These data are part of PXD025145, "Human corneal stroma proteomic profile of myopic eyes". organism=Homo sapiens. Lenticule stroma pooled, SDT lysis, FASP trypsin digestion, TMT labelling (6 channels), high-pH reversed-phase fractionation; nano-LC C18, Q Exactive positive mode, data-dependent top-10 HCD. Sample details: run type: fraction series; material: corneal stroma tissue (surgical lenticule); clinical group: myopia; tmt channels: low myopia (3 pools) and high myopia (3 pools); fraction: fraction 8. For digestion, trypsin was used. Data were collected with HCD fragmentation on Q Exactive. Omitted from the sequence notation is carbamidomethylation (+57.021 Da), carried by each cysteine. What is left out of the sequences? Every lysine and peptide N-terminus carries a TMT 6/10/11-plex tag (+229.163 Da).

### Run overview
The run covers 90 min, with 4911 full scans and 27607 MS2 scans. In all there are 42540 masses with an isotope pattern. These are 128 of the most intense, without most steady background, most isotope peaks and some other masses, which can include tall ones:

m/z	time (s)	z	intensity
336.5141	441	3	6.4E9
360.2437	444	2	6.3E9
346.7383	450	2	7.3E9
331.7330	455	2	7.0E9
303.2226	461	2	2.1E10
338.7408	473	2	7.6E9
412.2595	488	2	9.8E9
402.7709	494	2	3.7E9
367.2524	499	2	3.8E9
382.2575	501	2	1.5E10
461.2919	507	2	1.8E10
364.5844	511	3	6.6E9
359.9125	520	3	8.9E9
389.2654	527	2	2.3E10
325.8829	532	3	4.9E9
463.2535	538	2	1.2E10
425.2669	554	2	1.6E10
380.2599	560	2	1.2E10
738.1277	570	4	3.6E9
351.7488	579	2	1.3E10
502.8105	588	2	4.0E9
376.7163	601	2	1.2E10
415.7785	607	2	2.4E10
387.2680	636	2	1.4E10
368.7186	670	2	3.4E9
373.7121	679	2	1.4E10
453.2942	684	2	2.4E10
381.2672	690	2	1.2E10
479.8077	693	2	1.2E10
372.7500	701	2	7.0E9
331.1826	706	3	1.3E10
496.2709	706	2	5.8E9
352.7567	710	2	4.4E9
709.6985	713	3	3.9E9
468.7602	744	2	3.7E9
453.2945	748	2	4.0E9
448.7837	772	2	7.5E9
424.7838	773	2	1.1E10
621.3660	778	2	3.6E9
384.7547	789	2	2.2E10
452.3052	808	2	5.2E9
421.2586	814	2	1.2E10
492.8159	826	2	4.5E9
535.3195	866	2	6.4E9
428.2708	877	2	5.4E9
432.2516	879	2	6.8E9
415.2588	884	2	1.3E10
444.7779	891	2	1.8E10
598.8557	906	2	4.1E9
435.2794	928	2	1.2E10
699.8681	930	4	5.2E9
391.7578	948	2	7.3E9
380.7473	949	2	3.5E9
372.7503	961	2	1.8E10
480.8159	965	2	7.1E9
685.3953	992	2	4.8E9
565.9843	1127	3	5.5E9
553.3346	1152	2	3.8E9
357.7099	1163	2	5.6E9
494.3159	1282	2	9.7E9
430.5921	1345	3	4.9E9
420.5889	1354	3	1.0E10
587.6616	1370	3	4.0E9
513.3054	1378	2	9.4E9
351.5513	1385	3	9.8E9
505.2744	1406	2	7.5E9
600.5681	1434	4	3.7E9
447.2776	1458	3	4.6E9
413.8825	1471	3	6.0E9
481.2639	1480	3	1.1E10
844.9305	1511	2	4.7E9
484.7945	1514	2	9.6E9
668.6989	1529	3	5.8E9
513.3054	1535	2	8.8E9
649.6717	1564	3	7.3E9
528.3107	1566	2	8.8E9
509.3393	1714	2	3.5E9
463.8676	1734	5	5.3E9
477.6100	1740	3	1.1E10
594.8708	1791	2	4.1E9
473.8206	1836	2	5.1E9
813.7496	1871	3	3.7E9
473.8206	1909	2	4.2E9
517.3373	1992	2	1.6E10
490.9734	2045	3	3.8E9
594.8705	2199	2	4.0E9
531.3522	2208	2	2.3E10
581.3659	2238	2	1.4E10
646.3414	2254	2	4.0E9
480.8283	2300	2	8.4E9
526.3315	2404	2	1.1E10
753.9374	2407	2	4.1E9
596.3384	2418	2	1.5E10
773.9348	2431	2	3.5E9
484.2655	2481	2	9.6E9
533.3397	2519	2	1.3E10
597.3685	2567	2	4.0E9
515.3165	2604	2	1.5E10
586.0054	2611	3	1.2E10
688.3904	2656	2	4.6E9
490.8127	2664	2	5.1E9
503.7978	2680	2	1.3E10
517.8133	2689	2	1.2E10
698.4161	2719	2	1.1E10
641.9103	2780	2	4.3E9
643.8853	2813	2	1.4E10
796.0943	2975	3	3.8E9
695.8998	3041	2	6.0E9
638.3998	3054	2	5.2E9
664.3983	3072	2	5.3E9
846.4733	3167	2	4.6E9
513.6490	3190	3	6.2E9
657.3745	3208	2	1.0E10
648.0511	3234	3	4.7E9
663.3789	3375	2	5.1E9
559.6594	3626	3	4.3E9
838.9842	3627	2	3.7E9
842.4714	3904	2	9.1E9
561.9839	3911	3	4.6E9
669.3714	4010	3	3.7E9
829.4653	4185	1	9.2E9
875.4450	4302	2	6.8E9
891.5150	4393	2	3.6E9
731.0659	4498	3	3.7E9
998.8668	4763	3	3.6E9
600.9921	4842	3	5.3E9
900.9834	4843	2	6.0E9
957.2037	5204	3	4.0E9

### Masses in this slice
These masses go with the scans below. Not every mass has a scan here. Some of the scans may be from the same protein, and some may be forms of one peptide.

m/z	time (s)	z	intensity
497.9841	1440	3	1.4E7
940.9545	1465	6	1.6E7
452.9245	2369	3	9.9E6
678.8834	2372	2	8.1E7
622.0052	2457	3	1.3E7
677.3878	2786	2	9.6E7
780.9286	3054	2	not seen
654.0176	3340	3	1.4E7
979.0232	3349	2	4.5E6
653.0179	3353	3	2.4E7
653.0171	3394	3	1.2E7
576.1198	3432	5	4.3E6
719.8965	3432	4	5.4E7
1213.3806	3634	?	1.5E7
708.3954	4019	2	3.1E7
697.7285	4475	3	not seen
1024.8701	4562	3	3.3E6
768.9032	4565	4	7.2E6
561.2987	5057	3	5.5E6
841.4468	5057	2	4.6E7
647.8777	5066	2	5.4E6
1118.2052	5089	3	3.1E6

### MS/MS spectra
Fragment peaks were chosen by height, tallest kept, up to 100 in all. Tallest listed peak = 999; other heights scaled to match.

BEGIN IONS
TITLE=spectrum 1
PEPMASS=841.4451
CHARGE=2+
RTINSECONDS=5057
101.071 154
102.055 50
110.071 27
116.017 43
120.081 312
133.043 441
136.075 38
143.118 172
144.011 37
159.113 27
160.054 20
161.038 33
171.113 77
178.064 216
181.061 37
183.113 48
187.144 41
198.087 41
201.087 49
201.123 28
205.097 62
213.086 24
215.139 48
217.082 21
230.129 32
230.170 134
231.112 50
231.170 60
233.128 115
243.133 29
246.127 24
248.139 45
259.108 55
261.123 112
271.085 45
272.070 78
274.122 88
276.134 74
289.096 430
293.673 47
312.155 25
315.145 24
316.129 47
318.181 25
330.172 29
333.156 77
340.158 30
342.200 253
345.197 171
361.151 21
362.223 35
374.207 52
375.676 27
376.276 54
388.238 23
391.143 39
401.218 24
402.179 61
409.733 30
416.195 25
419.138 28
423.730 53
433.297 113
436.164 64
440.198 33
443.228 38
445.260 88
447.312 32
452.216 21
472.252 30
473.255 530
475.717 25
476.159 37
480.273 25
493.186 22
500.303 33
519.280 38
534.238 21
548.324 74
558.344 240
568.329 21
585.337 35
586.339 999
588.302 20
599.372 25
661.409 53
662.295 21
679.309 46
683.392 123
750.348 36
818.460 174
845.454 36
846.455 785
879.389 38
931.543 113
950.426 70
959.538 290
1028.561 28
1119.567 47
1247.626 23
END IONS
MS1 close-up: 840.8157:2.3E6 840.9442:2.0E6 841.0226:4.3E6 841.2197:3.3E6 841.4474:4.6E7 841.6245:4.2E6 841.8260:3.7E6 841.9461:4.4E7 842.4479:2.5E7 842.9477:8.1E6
Ranked matches:
#1 DQLPYICQFGIV - 0.99
Interpreted peaks:
231.17  y_2 +IV
345.20  b_1 +D
473.26  b_2 +Q
586.34  b_3 +L
683.39  b_4 +P
846.46  b_5 +Y
959.54  b_6 +I
1119.57  b_7 +C
1247.63  b_8 +Q
568.33  b_3-H2O
445.26  a_2
558.34  a_3
818.46  a_5
931.54  a_6
143.12  internal GI-CO
171.11  internal GI
205.10  internal FG
233.13  internal PY-CO
246.13  internal IC-CO
248.14  internal QF-CO
261.12  internal PY
274.12  internal IC
276.13  internal QF
289.10  internal CQ
318.18  internal FGI
333.16  internal QFG
374.21  internal LPY
402.18  internal ICQ
436.16  internal CQF
493.19  internal CQFG
534.24  internal PYIC
662.30  internal PYICQ
101.07  Q immonium
120.08  F immonium
133.04  C(cam) immonium
136.08  Y immonium
230.17  cleaved tag

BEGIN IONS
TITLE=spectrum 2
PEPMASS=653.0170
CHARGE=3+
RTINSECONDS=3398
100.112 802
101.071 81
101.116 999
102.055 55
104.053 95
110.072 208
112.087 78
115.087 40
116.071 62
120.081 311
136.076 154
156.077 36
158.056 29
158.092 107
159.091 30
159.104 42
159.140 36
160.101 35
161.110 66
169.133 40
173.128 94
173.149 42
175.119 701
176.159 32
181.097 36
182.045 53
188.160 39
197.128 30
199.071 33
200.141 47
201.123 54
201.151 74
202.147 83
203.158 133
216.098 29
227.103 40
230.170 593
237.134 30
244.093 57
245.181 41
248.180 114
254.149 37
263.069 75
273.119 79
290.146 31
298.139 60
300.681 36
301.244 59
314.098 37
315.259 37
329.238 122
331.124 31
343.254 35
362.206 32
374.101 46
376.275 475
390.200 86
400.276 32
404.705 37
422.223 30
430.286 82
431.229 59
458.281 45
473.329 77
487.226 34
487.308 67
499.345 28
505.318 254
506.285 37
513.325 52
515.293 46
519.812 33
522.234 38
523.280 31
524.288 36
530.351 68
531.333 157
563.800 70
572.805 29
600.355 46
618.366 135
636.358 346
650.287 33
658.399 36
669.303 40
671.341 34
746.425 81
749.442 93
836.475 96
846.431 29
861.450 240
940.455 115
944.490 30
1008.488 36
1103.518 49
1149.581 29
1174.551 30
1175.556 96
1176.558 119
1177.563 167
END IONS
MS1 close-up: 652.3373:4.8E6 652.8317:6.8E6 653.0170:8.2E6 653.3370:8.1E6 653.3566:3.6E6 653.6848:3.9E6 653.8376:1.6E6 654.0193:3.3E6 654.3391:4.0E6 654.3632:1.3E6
Ranked matches:
#1 VTTSQDM(+15.99)LSIMEK - 0.99
Interpreted peaks:
376.28  y_1 +K
505.32  y_2 +E
636.36  y_3 +M
749.44  y_4 +I
836.48  y_5 +S
329.24  b_1 +V
430.29  b_2 +T
531.33  b_3 +T
618.37  b_4 +S
746.43  b_5 +Q
861.45  b_6 +D
1008.49  b_7 +M(+15.99)
487.31  y_2-H2O
513.33  b_3-H2O
600.36  b_4-H2O
944.49  b_7-CH4SO
301.24  a_1
331.12  internal SQD
101.07  Q immonium
102.06  E immonium
104.05  M immonium
230.17  cleaved tag

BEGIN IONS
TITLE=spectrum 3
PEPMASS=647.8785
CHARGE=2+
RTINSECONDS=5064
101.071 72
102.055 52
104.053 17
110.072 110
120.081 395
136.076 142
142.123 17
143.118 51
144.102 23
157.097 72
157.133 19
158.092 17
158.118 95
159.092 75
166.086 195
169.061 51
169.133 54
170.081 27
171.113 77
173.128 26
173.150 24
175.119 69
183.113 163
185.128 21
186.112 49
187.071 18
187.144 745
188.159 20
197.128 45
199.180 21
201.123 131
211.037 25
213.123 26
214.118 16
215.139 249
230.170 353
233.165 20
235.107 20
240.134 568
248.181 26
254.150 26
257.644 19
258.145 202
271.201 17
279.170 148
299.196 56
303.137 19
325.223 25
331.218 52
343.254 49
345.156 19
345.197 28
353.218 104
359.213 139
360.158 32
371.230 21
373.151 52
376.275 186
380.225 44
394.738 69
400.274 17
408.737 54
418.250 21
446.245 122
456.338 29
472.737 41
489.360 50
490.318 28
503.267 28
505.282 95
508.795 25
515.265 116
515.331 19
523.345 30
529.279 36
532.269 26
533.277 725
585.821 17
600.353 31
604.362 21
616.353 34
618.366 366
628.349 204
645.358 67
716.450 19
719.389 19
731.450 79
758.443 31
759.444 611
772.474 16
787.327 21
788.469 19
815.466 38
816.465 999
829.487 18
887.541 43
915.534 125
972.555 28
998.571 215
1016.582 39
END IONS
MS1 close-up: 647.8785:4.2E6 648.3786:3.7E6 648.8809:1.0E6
Ranked matches:
#1 ESSIIGVTLF - 0.99
Interpreted peaks:
166.09  y_1 +F
279.17  y_2 +L
359.21  b_1 +E
446.25  b_2 +S
533.28  b_3 +S
759.44  b_5 +II
816.47  b_6 +G
915.53  b_7 +V
1016.58  b_8 +T
515.27  b_3-H2O
628.35  b_4-H2O
998.57  b_8-H2O
331.22  a_1
418.25  a_2
505.28  a_3
731.45  a_5
788.47  a_6
887.54  a_7
143.12  internal IG-CO
157.10  internal GV
171.11  internal IG
173.13  internal SI-CO
183.11  internal SI-H2O
187.14  internal TL-CO
197.13  internal TL-H2O
201.12  internal SI
215.14  internal TL
240.13  internal GVT-H2O
258.15  internal GVT
371.23  internal SIIG
102.06  E immonium
120.08  F immonium
230.17  cleaved tag

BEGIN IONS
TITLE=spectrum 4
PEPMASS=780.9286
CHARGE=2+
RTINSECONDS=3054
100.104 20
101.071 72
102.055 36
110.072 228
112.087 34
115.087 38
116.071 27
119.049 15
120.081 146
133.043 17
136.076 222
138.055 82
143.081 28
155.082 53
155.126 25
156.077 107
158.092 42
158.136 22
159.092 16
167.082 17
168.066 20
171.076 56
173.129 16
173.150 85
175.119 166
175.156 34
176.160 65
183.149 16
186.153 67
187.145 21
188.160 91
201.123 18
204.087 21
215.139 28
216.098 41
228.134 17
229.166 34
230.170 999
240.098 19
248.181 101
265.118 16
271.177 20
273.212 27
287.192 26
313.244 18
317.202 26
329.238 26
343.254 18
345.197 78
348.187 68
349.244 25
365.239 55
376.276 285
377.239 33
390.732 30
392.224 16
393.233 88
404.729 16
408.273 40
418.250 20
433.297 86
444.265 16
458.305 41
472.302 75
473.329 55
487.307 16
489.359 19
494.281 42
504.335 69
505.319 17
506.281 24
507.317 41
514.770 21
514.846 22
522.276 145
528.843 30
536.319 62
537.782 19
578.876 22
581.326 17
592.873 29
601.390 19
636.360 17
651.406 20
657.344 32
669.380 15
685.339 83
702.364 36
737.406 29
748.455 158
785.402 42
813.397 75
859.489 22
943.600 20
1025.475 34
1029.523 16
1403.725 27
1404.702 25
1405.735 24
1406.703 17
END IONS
Ranked matches:
#1 YEYQPFAGK - 0.98
Interpreted peaks:
376.28  y_1 +K
433.30  y_2 +G
504.34  y_3 +A
651.41  y_4 +F
748.46  y_5 +P
393.23  b_1 +Y
522.28  b_2 +E
685.34  b_3 +Y
813.40  b_4 +Q
487.31  y_3-NH3
859.49  y_6-NH3
365.24  a_1
494.28  a_2
657.34  a_3
785.40  a_4
101.07  Q immonium
102.06  E immonium
120.08  F immonium
136.08  Y immonium
230.17  cleaved tag

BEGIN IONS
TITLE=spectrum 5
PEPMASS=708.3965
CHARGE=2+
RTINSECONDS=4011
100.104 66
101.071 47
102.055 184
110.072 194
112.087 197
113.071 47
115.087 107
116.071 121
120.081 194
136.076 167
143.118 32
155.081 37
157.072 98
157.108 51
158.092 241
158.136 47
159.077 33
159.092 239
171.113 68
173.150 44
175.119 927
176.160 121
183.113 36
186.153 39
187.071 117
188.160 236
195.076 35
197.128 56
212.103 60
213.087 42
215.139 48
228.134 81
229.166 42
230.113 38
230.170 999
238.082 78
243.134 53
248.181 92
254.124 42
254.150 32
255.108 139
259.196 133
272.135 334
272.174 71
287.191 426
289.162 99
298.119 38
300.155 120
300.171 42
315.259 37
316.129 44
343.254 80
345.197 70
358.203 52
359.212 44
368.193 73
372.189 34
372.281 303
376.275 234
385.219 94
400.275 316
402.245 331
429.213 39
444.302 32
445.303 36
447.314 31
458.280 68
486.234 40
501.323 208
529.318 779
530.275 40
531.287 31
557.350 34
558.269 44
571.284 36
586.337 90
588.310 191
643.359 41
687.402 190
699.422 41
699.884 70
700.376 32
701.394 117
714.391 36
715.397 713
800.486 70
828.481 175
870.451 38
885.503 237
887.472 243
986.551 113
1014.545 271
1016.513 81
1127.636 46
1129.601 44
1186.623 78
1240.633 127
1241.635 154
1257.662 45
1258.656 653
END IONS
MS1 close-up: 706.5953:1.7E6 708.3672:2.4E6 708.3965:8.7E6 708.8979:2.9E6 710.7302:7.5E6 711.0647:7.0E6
Ranked matches:
#1 IGEWLSVP(+15.99)NR - 0.35
#2 IEGWLSVP(+15.99)NR - 0.25
#3 another sequence or form - 0.40
Interpreted peaks for the leading candidate:
175.12  y_1 +R
289.16  y_2 +N
588.31  y_5 +SVP(+15.99)
701.39  y_6 +L
887.47  y_7 +W
1016.51  y_8 +E
343.25  b_1 +I
400.28  b_2 +G
529.32  b_3 +E
715.40  b_4 +W
828.48  b_5 +L
1127.64  b_8 +SVP(+15.99)
157.11  y_1-H2O
158.09  y_1-NH3
272.14  y_2-NH3
571.28  y_5-NH3
870.45  y_7-NH3
315.26  a_1
372.28  a_2
501.32  a_3
687.40  a_4
800.49  a_5
699.88  prec-NH3^2+
300.16  internal SVP(+15.99)
429.21  internal EWL
486.23  internal GEWL
102.06  E immonium
112.09  R-NH3 immonium
159.09  W immonium
230.17  cleaved tag

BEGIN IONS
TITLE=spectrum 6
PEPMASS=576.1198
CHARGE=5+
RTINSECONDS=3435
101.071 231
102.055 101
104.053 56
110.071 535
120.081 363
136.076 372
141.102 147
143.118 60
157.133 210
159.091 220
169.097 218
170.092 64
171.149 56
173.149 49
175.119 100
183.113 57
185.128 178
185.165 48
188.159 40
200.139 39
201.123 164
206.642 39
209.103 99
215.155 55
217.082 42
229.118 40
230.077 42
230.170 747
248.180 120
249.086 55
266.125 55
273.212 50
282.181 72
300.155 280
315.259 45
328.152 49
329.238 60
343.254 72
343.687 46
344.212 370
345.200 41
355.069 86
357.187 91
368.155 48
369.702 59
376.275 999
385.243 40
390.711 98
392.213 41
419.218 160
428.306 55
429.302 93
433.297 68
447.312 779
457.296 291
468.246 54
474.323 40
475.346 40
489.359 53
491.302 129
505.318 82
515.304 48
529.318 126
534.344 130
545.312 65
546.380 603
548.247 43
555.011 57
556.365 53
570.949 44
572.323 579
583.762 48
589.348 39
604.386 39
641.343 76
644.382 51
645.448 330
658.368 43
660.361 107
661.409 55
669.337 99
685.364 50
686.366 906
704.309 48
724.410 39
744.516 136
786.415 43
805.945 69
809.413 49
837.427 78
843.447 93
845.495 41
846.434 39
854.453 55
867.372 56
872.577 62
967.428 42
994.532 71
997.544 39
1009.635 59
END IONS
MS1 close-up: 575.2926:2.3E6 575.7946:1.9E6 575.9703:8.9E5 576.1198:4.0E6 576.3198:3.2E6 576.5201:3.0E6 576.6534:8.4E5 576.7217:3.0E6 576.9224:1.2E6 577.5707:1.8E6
Ranked matches:
#1 NIDNPALADIYTEHAHQVVVAK - 0.99
Interpreted peaks:
376.28  y_1 +K
447.31  y_2 +A
546.38  y_3 +V
645.45  y_4 +V
744.52  y_5 +V
872.58  y_6 +Q
1009.64  y_7 +H
505.32  y_7^2+
724.41  y_11^2+
805.95  y_12^2+ +Y
344.21  b_1 +N
457.30  b_2 +I
572.32  b_3 +D
686.37  b_4 +N
854.45  b_6 +PA
669.34  b_4-NH3
837.43  b_6-NH3
429.30  a_2
658.37  a_4
141.10  internal PA-CO
157.13  internal AL-CO
169.10  internal PA
185.13  internal AL
201.12  internal ID-CO
209.10  internal HA
229.12  internal ID
230.08  internal DN
266.13  internal HQ
282.18  internal PAL
300.16  internal LAD
368.16  internal TEH
468.25  internal PALAD
101.07  Q immonium
102.06  E immonium
110.07  H immonium
136.08  Y immonium
230.17  cleaved tag

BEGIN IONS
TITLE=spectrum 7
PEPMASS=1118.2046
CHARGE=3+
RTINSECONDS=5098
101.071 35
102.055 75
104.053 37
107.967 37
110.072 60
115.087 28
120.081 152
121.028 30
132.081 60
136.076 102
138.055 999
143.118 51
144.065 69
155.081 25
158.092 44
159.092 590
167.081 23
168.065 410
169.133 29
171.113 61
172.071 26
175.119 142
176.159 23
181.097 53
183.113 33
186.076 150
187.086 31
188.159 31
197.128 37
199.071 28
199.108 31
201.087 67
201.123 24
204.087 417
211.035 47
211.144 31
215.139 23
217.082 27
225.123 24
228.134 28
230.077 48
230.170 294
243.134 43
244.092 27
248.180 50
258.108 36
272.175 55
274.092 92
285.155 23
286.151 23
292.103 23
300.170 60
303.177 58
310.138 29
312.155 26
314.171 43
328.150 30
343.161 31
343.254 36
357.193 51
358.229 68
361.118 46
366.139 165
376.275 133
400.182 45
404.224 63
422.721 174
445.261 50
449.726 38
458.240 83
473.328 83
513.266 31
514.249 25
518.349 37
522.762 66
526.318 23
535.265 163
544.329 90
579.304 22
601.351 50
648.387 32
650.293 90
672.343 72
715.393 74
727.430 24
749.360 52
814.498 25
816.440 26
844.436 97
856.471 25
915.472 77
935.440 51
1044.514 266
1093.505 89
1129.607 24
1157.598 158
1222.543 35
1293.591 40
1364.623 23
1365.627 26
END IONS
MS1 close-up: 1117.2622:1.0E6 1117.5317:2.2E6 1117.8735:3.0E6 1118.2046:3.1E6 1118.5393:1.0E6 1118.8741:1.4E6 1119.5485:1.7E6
Ranked matches:
#1 QSVGNEAEIWLGLNDMAAEGTWVDMTGAR selected as M+2 - 0.95
#2 QSVGNEAEIWLGLN(+0.98)DMAAEGTWVDMTGAR selected as M+1 - 0.05
Interpreted peaks for the leading candidate:
175.12  y_1 +R
303.18  y_3 +GA
404.22  y_4 +T
535.27  y_5 +M
650.29  y_6 +D
749.36  y_7 +V
935.44  y_8 +W
1093.51  y_10 +GT
1222.54  y_11 +E
1293.59  y_12 +A
1364.62  y_13 +A
358.23  b_1 +Q
445.26  b_2 +S
544.33  b_3 +V
601.35  b_4 +G
715.39  b_5 +N
844.44  b_6 +E
915.47  b_7 +A
1044.51  b_8 +E
1157.60  b_9 +I
158.09  y_1-NH3
286.15  y_3-NH3
526.32  b_3-H2O
816.44  a_6
1129.61  a_9
258.11  internal AEG
285.16  internal GLN
314.17  internal AEI
343.16  internal LND
357.19  internal WLG
361.12  internal NDM
400.18  internal VGNE
101.07  Q immonium
102.06  E immonium
104.05  M immonium
159.09  W immonium
230.17  cleaved tag
1365.63  y_13 13C

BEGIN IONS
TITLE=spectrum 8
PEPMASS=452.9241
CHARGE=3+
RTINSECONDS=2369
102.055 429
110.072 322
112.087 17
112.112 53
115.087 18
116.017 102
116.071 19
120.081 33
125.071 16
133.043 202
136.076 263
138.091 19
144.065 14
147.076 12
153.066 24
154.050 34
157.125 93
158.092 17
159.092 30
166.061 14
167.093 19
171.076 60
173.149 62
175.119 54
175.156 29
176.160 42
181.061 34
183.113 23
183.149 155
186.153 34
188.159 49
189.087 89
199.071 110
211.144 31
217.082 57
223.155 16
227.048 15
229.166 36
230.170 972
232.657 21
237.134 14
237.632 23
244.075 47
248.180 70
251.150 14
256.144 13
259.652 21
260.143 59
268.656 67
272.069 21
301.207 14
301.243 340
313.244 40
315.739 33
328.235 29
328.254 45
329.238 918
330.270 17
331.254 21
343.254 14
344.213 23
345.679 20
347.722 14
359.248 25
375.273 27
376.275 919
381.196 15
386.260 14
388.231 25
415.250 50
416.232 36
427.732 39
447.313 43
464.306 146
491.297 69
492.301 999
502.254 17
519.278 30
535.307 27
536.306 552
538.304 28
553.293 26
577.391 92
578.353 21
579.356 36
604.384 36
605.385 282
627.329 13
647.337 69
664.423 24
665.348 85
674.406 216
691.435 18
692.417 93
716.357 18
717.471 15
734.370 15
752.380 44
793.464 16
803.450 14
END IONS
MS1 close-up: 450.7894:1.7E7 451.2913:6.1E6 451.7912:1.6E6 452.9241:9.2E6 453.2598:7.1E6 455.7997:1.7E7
Ranked matches:
#1 VYLSECK - 0.99
Interpreted peaks:
376.28  y_1 +K
536.31  y_2 +C
268.66  y_2^2+
665.35  y_3 +E
752.38  y_4 +S
329.24  b_1 +V
492.30  b_2 +Y
605.39  b_3 +L
692.42  b_4 +S
359.25  y_1-NH3
519.28  y_2-NH3
260.14  y_2-NH3^2+
647.34  y_3-H2O
734.37  y_4-H2O
674.41  b_4-H2O
803.45  b_5-H2O
301.24  a_1
464.31  a_2
577.39  a_3
664.42  a_4
189.09  internal SE-CO
199.07  internal SE-H2O
217.08  internal SE
102.06  E immonium
133.04  C(cam) immonium
136.08  Y immonium
230.17  cleaved tag

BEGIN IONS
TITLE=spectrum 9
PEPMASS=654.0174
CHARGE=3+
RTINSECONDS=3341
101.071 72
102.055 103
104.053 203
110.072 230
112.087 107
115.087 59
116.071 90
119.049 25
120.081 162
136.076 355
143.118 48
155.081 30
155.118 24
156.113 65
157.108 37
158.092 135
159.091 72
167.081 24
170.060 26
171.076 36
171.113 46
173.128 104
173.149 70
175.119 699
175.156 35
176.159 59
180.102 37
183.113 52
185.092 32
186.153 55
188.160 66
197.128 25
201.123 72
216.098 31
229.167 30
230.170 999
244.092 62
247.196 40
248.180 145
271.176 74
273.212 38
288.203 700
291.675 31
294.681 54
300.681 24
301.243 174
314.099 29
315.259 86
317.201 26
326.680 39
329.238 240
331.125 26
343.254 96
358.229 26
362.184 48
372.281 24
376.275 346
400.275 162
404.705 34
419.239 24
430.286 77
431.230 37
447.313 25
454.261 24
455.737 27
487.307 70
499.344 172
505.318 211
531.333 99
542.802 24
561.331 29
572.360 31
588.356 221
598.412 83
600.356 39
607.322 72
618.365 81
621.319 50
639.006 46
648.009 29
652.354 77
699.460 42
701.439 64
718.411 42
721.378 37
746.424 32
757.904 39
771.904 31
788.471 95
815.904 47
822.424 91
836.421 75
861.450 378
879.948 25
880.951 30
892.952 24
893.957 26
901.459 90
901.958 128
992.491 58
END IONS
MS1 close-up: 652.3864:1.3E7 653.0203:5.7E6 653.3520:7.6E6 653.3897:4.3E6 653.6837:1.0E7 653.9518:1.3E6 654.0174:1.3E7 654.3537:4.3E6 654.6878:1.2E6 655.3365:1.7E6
Ranked matches:
#1 VTTSQDMLSIM(+15.99)EK selected as M+3 - 0.90
Interpreted peaks:
376.28  y_1 +K
505.32  y_2 +E
652.35  y_3 +M(+15.99)
326.68  y_3^2+
329.24  b_1 +V
430.29  b_2 +T
531.33  b_3 +T
618.37  b_4 +S
746.42  b_5 +Q
861.45  b_6 +D
992.49  b_7 +M
487.31  y_2-H2O
588.36  y_3-CH4SO
294.68  y_3-CH4SO^2+
701.44  y_4-CH4SO
788.47  y_5-CH4SO
600.36  b_4-H2O
301.24  a_1
331.13  internal SQD
101.07  Q immonium
102.06  E immonium
104.05  M immonium
230.17  cleaved tag

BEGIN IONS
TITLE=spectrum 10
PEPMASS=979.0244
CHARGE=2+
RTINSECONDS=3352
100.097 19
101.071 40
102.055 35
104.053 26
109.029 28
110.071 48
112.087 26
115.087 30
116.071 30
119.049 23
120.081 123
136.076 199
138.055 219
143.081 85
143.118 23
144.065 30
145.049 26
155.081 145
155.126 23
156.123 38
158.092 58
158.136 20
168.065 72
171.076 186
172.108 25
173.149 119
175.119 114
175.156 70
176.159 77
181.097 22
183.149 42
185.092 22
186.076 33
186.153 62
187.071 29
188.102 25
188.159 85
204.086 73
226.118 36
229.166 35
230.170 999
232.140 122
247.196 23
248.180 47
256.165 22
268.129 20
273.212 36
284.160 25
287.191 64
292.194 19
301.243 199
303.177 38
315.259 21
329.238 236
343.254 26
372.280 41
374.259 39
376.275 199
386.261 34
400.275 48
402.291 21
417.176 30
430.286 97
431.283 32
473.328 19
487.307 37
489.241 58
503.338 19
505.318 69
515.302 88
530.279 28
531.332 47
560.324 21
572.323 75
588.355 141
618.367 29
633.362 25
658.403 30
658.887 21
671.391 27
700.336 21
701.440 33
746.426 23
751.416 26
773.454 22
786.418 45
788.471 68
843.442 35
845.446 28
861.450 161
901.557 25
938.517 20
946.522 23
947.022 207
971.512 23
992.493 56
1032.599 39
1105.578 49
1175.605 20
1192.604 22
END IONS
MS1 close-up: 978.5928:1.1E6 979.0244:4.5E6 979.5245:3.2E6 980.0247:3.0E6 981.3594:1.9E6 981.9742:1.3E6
The same neutral mass as scan 2, at another charge. A modification may sit on another residue here, which would move the fragments between the two sites. Recurring here: scan 2's b_1, b_2, b_3, b_4, b_5, b_6, y_1 and y_2.
Ranked matches:
#1 VTTSQDMLSIM(+15.99)EK - 0.99
Interpreted peaks:
376.28  y_1 +K
505.32  y_2 +E
329.24  b_1 +V
430.29  b_2 +T
531.33  b_3 +T
618.37  b_4 +S
746.43  b_5 +Q
861.45  b_6 +D
992.49  b_7 +M
1105.58  b_8 +L
1192.60  b_9 +S
487.31  y_2-H2O
588.36  y_3-CH4SO
701.44  y_4-CH4SO
788.47  y_5-CH4SO
901.56  y_6-CH4SO
1032.60  y_7-CH4SO
843.44  b_6-H2O
301.24  a_1
402.29  a_2
503.34  a_3
947.02  prec-CH4SO^2+
101.07  Q immonium
102.06  E immonium
104.05  M immonium
230.17  cleaved tag

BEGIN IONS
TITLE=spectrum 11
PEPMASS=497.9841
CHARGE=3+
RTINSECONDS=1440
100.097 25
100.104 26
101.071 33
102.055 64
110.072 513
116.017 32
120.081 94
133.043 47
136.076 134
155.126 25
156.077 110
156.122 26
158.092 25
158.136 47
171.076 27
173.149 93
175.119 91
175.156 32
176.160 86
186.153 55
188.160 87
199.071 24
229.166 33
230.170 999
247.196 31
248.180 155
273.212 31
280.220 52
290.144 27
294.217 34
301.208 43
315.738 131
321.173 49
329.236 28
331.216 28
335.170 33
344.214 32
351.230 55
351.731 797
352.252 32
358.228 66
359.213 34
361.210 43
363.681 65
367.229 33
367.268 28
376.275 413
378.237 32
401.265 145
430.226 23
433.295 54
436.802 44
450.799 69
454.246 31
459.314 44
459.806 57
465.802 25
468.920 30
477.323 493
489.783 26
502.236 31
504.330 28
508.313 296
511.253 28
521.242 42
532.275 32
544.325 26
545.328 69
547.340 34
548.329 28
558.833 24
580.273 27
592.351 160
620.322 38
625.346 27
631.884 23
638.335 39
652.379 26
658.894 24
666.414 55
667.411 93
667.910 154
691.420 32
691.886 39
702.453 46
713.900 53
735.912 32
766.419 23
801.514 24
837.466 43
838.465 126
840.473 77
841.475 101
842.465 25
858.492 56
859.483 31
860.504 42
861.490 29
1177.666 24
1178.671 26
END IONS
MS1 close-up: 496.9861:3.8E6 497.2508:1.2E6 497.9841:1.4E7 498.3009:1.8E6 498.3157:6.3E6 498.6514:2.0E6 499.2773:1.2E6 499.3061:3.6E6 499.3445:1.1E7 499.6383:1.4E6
Ranked matches:
#1 KDVVN(+0.98)TK - 0.99
Interpreted peaks:
376.28  y_1 +K
477.32  y_2 +T
592.35  y_3 +N(+0.98)
691.42  y_4 +V
294.22  b_1^2+ +K
702.45  b_2 +D
351.73  b_2^2+
401.27  b_3^2+ +V
450.80  b_4^2+ +V
508.31  b_5^2+ +N(+0.98)
558.83  b_6^2+ +T
459.31  y_2-H2O
230.17  cleaved tag

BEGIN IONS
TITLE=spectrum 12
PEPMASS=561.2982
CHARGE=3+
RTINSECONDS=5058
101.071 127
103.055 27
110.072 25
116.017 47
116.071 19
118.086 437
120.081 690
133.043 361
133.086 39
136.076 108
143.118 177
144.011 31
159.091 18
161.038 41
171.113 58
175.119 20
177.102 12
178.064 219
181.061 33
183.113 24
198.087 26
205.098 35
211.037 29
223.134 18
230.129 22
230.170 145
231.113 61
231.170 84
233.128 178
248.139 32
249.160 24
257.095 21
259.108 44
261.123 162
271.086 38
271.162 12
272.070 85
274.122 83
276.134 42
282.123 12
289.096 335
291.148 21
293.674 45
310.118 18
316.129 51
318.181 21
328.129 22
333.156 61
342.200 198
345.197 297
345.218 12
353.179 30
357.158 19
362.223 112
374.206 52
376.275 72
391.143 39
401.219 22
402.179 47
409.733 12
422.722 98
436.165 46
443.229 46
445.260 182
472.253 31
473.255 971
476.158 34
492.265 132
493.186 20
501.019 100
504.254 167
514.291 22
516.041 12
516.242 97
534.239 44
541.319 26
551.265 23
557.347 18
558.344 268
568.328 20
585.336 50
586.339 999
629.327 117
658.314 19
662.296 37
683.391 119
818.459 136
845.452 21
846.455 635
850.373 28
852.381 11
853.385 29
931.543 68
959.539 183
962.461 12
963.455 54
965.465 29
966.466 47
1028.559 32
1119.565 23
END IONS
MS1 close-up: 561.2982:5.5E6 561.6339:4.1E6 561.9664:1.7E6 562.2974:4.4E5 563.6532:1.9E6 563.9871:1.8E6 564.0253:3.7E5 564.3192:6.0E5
Same neutral mass as scan 1, in a different charge state and at about the same time. Shared peaks include that scan's b_1, b_2, b_3, b_4, b_5, b_6, b_7 and y_2.
Ranked matches:
#1 DQLPYICQFGIV - 0.99
Interpreted peaks:
118.09  y_1 +V
231.17  y_2 +I
345.20  b_1 +D
473.26  b_2 +Q
586.34  b_3 +L
683.39  b_4 +P
846.46  b_5 +Y
959.54  b_6 +I
1119.57  b_7 +C
568.33  b_3-H2O
445.26  a_2
558.34  a_3
818.46  a_5
931.54  a_6
143.12  internal GI-CO
171.11  internal GI
177.10  internal FG-CO
205.10  internal FG
233.13  internal PY-CO
248.14  internal QF-CO
261.12  internal PY
274.12  internal IC
276.13  internal QF
289.10  internal CQ
318.18  internal FGI
333.16  internal QFG
374.21  internal LPY
402.18  internal ICQ
436.17  internal CQF
493.19  internal CQFG
534.24  internal PYIC
662.30  internal PYICQ
101.07  Q immonium
120.08  F immonium
133.04  C(cam) immonium
136.08  Y immonium
230.17  cleaved tag

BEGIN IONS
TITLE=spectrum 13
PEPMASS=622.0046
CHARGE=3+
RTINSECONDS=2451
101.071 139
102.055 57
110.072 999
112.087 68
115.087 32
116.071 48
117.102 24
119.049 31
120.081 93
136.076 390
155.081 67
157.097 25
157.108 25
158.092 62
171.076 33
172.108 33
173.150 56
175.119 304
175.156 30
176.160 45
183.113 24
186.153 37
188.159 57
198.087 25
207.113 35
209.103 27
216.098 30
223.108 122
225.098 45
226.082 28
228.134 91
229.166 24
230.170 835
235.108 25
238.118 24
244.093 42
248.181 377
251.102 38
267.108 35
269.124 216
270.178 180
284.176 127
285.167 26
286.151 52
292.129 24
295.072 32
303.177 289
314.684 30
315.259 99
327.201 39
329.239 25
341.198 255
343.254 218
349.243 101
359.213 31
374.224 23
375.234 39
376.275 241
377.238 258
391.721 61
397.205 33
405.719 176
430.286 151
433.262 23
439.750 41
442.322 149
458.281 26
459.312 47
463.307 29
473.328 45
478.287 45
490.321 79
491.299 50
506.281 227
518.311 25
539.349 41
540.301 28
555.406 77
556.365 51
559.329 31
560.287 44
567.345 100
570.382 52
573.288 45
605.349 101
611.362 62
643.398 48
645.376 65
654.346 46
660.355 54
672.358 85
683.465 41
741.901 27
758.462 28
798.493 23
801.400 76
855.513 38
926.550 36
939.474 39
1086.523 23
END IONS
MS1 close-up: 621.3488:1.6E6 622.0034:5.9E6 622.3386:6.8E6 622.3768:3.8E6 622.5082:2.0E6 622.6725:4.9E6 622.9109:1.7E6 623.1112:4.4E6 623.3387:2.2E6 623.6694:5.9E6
Ranked matches:
#1 IVLQN(+0.98)GAHEVFNHR - 0.95
Interpreted peaks:
175.12  y_1 +R
573.29  y_4 +FNH
672.36  y_5 +V
801.40  y_6 +E
343.25  b_1 +I
442.32  b_2 +V
555.41  b_3 +L
683.47  b_4 +Q
798.49  b_5 +N(+0.98)
855.51  b_6 +G
926.55  b_7 +A
157.11  y_1-H2O
158.09  y_1-NH3
315.26  a_1
244.09  internal N(+0.98)GA
101.07  Q immonium
102.06  E immonium
110.07  H immonium
112.09  R-NH3 immonium
120.08  F immonium
230.17  cleaved tag

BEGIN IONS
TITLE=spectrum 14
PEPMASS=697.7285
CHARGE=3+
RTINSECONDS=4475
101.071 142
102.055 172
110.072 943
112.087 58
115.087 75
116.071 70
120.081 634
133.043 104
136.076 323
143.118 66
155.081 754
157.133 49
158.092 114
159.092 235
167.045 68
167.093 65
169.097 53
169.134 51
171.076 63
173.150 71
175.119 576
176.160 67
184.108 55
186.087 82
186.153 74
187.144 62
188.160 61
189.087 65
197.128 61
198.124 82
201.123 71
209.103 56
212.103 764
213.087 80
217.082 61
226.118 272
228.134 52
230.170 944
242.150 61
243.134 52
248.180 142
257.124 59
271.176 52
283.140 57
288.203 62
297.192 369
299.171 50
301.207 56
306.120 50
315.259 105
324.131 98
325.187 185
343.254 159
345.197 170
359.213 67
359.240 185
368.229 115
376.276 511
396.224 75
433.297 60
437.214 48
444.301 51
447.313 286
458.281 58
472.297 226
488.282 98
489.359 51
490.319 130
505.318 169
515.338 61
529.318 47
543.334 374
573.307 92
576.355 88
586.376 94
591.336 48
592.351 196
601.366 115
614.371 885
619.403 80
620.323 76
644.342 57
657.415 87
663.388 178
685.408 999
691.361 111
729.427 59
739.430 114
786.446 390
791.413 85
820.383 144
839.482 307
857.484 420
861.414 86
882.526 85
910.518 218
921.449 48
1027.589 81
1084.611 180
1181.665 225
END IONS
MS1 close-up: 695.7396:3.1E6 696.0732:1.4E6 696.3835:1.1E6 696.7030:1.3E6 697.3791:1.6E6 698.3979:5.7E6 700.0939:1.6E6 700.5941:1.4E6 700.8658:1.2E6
Ranked matches:
#1 LEAAAPGAPGGLAGQLEALR - 0.99
Interpreted peaks:
175.12  y_1 +R
288.20  y_2 +L
359.24  y_3 +A
488.28  y_4 +E
601.37  y_5 +L
729.43  y_6 +Q
786.45  y_7 +G
857.48  y_8 +A
1027.59  y_10 +GL
1084.61  y_11 +G
1181.67  y_12 +P
591.34  y_12^2+
343.25  b_1 +L
472.30  b_2 +E
543.33  b_3 +A
614.37  b_4 +A
685.41  b_5 +A
839.48  b_7 +PG
910.52  b_8 +A
158.09  y_1-NH3
271.18  y_2-NH3
315.26  a_1
444.30  a_2
515.34  a_3
586.38  a_4
657.42  a_5
882.53  a_8
212.10  internal PGG
226.12  internal APG
228.13  internal GGL
242.15  internal GLA
257.12  internal AGQ
283.14  internal GAPG
299.17  internal GQL
325.19  internal PGGL
396.22  internal PGGLA
437.21  internal PGAPGG
101.07  Q immonium
102.06  E immonium
112.09  R-NH3 immonium
230.17  cleaved tag

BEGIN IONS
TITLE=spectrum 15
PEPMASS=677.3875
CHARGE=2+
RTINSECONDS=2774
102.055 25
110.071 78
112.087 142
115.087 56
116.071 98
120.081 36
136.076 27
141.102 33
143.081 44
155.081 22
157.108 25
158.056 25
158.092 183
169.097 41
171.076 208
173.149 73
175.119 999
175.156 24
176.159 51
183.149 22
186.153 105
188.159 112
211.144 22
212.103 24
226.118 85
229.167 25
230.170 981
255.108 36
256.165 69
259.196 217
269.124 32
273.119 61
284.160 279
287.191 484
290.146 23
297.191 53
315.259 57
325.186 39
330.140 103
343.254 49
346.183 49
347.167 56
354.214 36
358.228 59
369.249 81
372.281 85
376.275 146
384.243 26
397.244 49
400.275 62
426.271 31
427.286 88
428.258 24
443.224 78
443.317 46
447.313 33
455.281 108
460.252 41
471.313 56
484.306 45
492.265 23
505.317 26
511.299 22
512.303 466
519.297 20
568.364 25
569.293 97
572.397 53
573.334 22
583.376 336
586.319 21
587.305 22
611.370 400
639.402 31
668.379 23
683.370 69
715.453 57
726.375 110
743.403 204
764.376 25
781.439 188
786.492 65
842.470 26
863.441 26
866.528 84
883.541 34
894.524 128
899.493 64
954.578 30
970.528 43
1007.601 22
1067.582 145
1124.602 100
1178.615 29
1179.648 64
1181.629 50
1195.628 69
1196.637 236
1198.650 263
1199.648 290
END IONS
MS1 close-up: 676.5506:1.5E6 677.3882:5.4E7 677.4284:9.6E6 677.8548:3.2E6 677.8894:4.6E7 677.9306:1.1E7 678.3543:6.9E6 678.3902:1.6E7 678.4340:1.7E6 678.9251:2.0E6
Ranked matches:
#1 GPAGVP(+15.99)GLLGDR - 0.75
#2 another sequence or form - 0.25
Interpreted peaks:
175.12  y_1 +R
290.15  y_2 +D
347.17  y_3 +G
460.25  y_4 +L
573.33  y_5 +L
743.40  y_7 +P(+15.99)G
842.47  y_8 +V
899.49  y_9 +G
970.53  y_10 +A
1067.58  y_11 +P
287.19  b_1 +G
384.24  b_2 +P
455.28  b_3 +A
512.30  b_4 +G
611.37  b_5 +V
781.44  b_7 +P(+15.99)G
894.52  b_8 +L
1007.60  b_9 +L
1179.65  b_11 +GD
157.11  y_1-H2O
158.09  y_1-NH3
273.12  y_2-NH3
330.14  y_3-NH3
443.22  y_4-NH3
726.38  y_7-NH3
259.20  a_1
427.29  a_3
484.31  a_4
583.38  a_5
866.53  a_8
668.38  prec-H2O^2+
141.10  internal PA-CO
143.08  internal P(+15.99)G-CO
169.10  internal PA
171.08  internal P(+15.99)G
226.12  internal PAG
284.16  internal P(+15.99)GL
325.19  internal PAGV
397.24  internal P(+15.99)GLL
569.29  internal P(+15.99)GLLGD
112.09  R-NH3 immonium
230.17  cleaved tag

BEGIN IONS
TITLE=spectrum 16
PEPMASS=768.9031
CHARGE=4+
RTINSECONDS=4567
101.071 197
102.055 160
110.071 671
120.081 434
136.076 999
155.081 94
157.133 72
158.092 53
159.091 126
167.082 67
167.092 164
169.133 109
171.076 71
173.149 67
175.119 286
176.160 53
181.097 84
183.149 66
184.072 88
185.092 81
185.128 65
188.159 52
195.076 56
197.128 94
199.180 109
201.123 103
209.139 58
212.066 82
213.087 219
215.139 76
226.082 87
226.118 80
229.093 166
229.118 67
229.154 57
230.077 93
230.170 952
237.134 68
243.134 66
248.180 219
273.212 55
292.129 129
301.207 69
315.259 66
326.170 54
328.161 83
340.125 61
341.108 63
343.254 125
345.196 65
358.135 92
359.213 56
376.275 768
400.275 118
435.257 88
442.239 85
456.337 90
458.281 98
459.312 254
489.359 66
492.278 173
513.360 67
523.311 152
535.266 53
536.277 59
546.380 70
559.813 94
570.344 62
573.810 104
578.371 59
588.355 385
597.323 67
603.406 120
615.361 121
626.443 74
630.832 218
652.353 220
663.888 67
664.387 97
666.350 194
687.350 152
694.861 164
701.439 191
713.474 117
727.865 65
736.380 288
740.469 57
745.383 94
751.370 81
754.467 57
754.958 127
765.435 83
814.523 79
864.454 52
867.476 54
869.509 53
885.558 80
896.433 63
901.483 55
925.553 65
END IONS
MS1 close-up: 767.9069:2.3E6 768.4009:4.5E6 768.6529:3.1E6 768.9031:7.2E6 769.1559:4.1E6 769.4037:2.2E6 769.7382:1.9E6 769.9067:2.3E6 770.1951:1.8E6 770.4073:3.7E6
Ranked matches:
#1 IIFHENYNAGTYQNDIALIEM(+15.99)K selected as M+1 - 0.95
Interpreted peaks:
376.28  y_1 +K
523.31  y_2 +M(+15.99)
652.35  y_3 +E
765.44  y_4 +I
343.25  b_1 +I
456.34  b_2 +I
603.41  b_3 +F
740.47  b_4 +H
869.51  b_5 +E
435.26  b_5^2+
492.28  b_6^2+ +N
573.81  b_7^2+ +Y
630.83  b_8^2+ +N
666.35  b_9^2+ +A
694.86  b_10^2+ +G
745.38  b_11^2+ +T
459.31  y_2-CH4SO
588.36  y_3-CH4SO
701.44  y_4-CH4SO
814.52  y_5-CH4SO
885.56  y_6-CH4SO
736.38  b_11-H2O^2+
315.26  a_1
358.14  internal QND
101.07  Q immonium
102.06  E immonium
110.07  H immonium
120.08  F immonium
136.08  Y immonium
230.17  cleaved tag

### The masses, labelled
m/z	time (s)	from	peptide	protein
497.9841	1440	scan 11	KDVVN(+0.98)TK	CLEC3B
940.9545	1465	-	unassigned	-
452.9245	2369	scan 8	VYLSECK	PLG
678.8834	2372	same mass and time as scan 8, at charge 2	VYLSECK	PLG
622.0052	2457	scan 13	IVLQN(+0.98)GAHEVFNHR	CRYZ
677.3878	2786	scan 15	GPAGVP(+15.99)GLLGDR (uncertain)	COL8A2, if the peptide is right
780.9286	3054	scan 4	YEYQPFAGK	WDR1
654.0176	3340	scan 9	VTTSQDMLSIM(+15.99)EK selected as M+3	SERPING1
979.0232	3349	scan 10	VTTSQDMLSIM(+15.99)EK	SERPING1
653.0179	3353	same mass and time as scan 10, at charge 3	VTTSQDMLSIM(+15.99)EK	SERPING1
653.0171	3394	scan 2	VTTSQDM(+15.99)LSIMEK	SERPING1
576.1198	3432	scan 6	NIDNPALADIYTEHAHQVVVAK	WDR1
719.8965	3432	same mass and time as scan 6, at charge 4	NIDNPALADIYTEHAHQVVVAK	WDR1
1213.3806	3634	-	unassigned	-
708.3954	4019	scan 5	IGEWLSVP(+15.99)NR (only a guess)	-
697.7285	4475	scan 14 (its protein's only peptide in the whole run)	LEAAAPGAPGGLAGQLEALR	EXOC3L2 (rests on one peptide)
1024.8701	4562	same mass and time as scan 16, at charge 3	IIFHENYNAGTYQNDIALIEM(+15.99)K selected as M+1	CFI
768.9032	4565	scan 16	IIFHENYNAGTYQNDIALIEM(+15.99)K selected as M+1	CFI
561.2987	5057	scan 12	DQLPYICQFGIV	CLEC3B
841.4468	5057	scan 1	DQLPYICQFGIV	CLEC3B
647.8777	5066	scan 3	ESSIIGVTLF	CRYZ
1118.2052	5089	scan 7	QSVGNEAEIWLGLNDMAAEGTWVDMTGAR selected as M+2	CLEC3B

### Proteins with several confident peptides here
- Scans 1, 7, 11 and 12: 3 peptides of Tetranectin (CLEC3B, P05452). These scans cover residues 36-42, 123-151 and 191-202 of its 202 residues.
- Scans 3 and 13: 2 peptides of Quinone oxidoreductase (CRYZ, Q08257). These scans cover residues 188-201 and 263-272 of its 329 residues.
- Scans 4 and 6: 2 peptides of WD repeat-containing protein 1 (WDR1, O75083). These scans cover residues 44-65 and 96-104 of its 606 residues.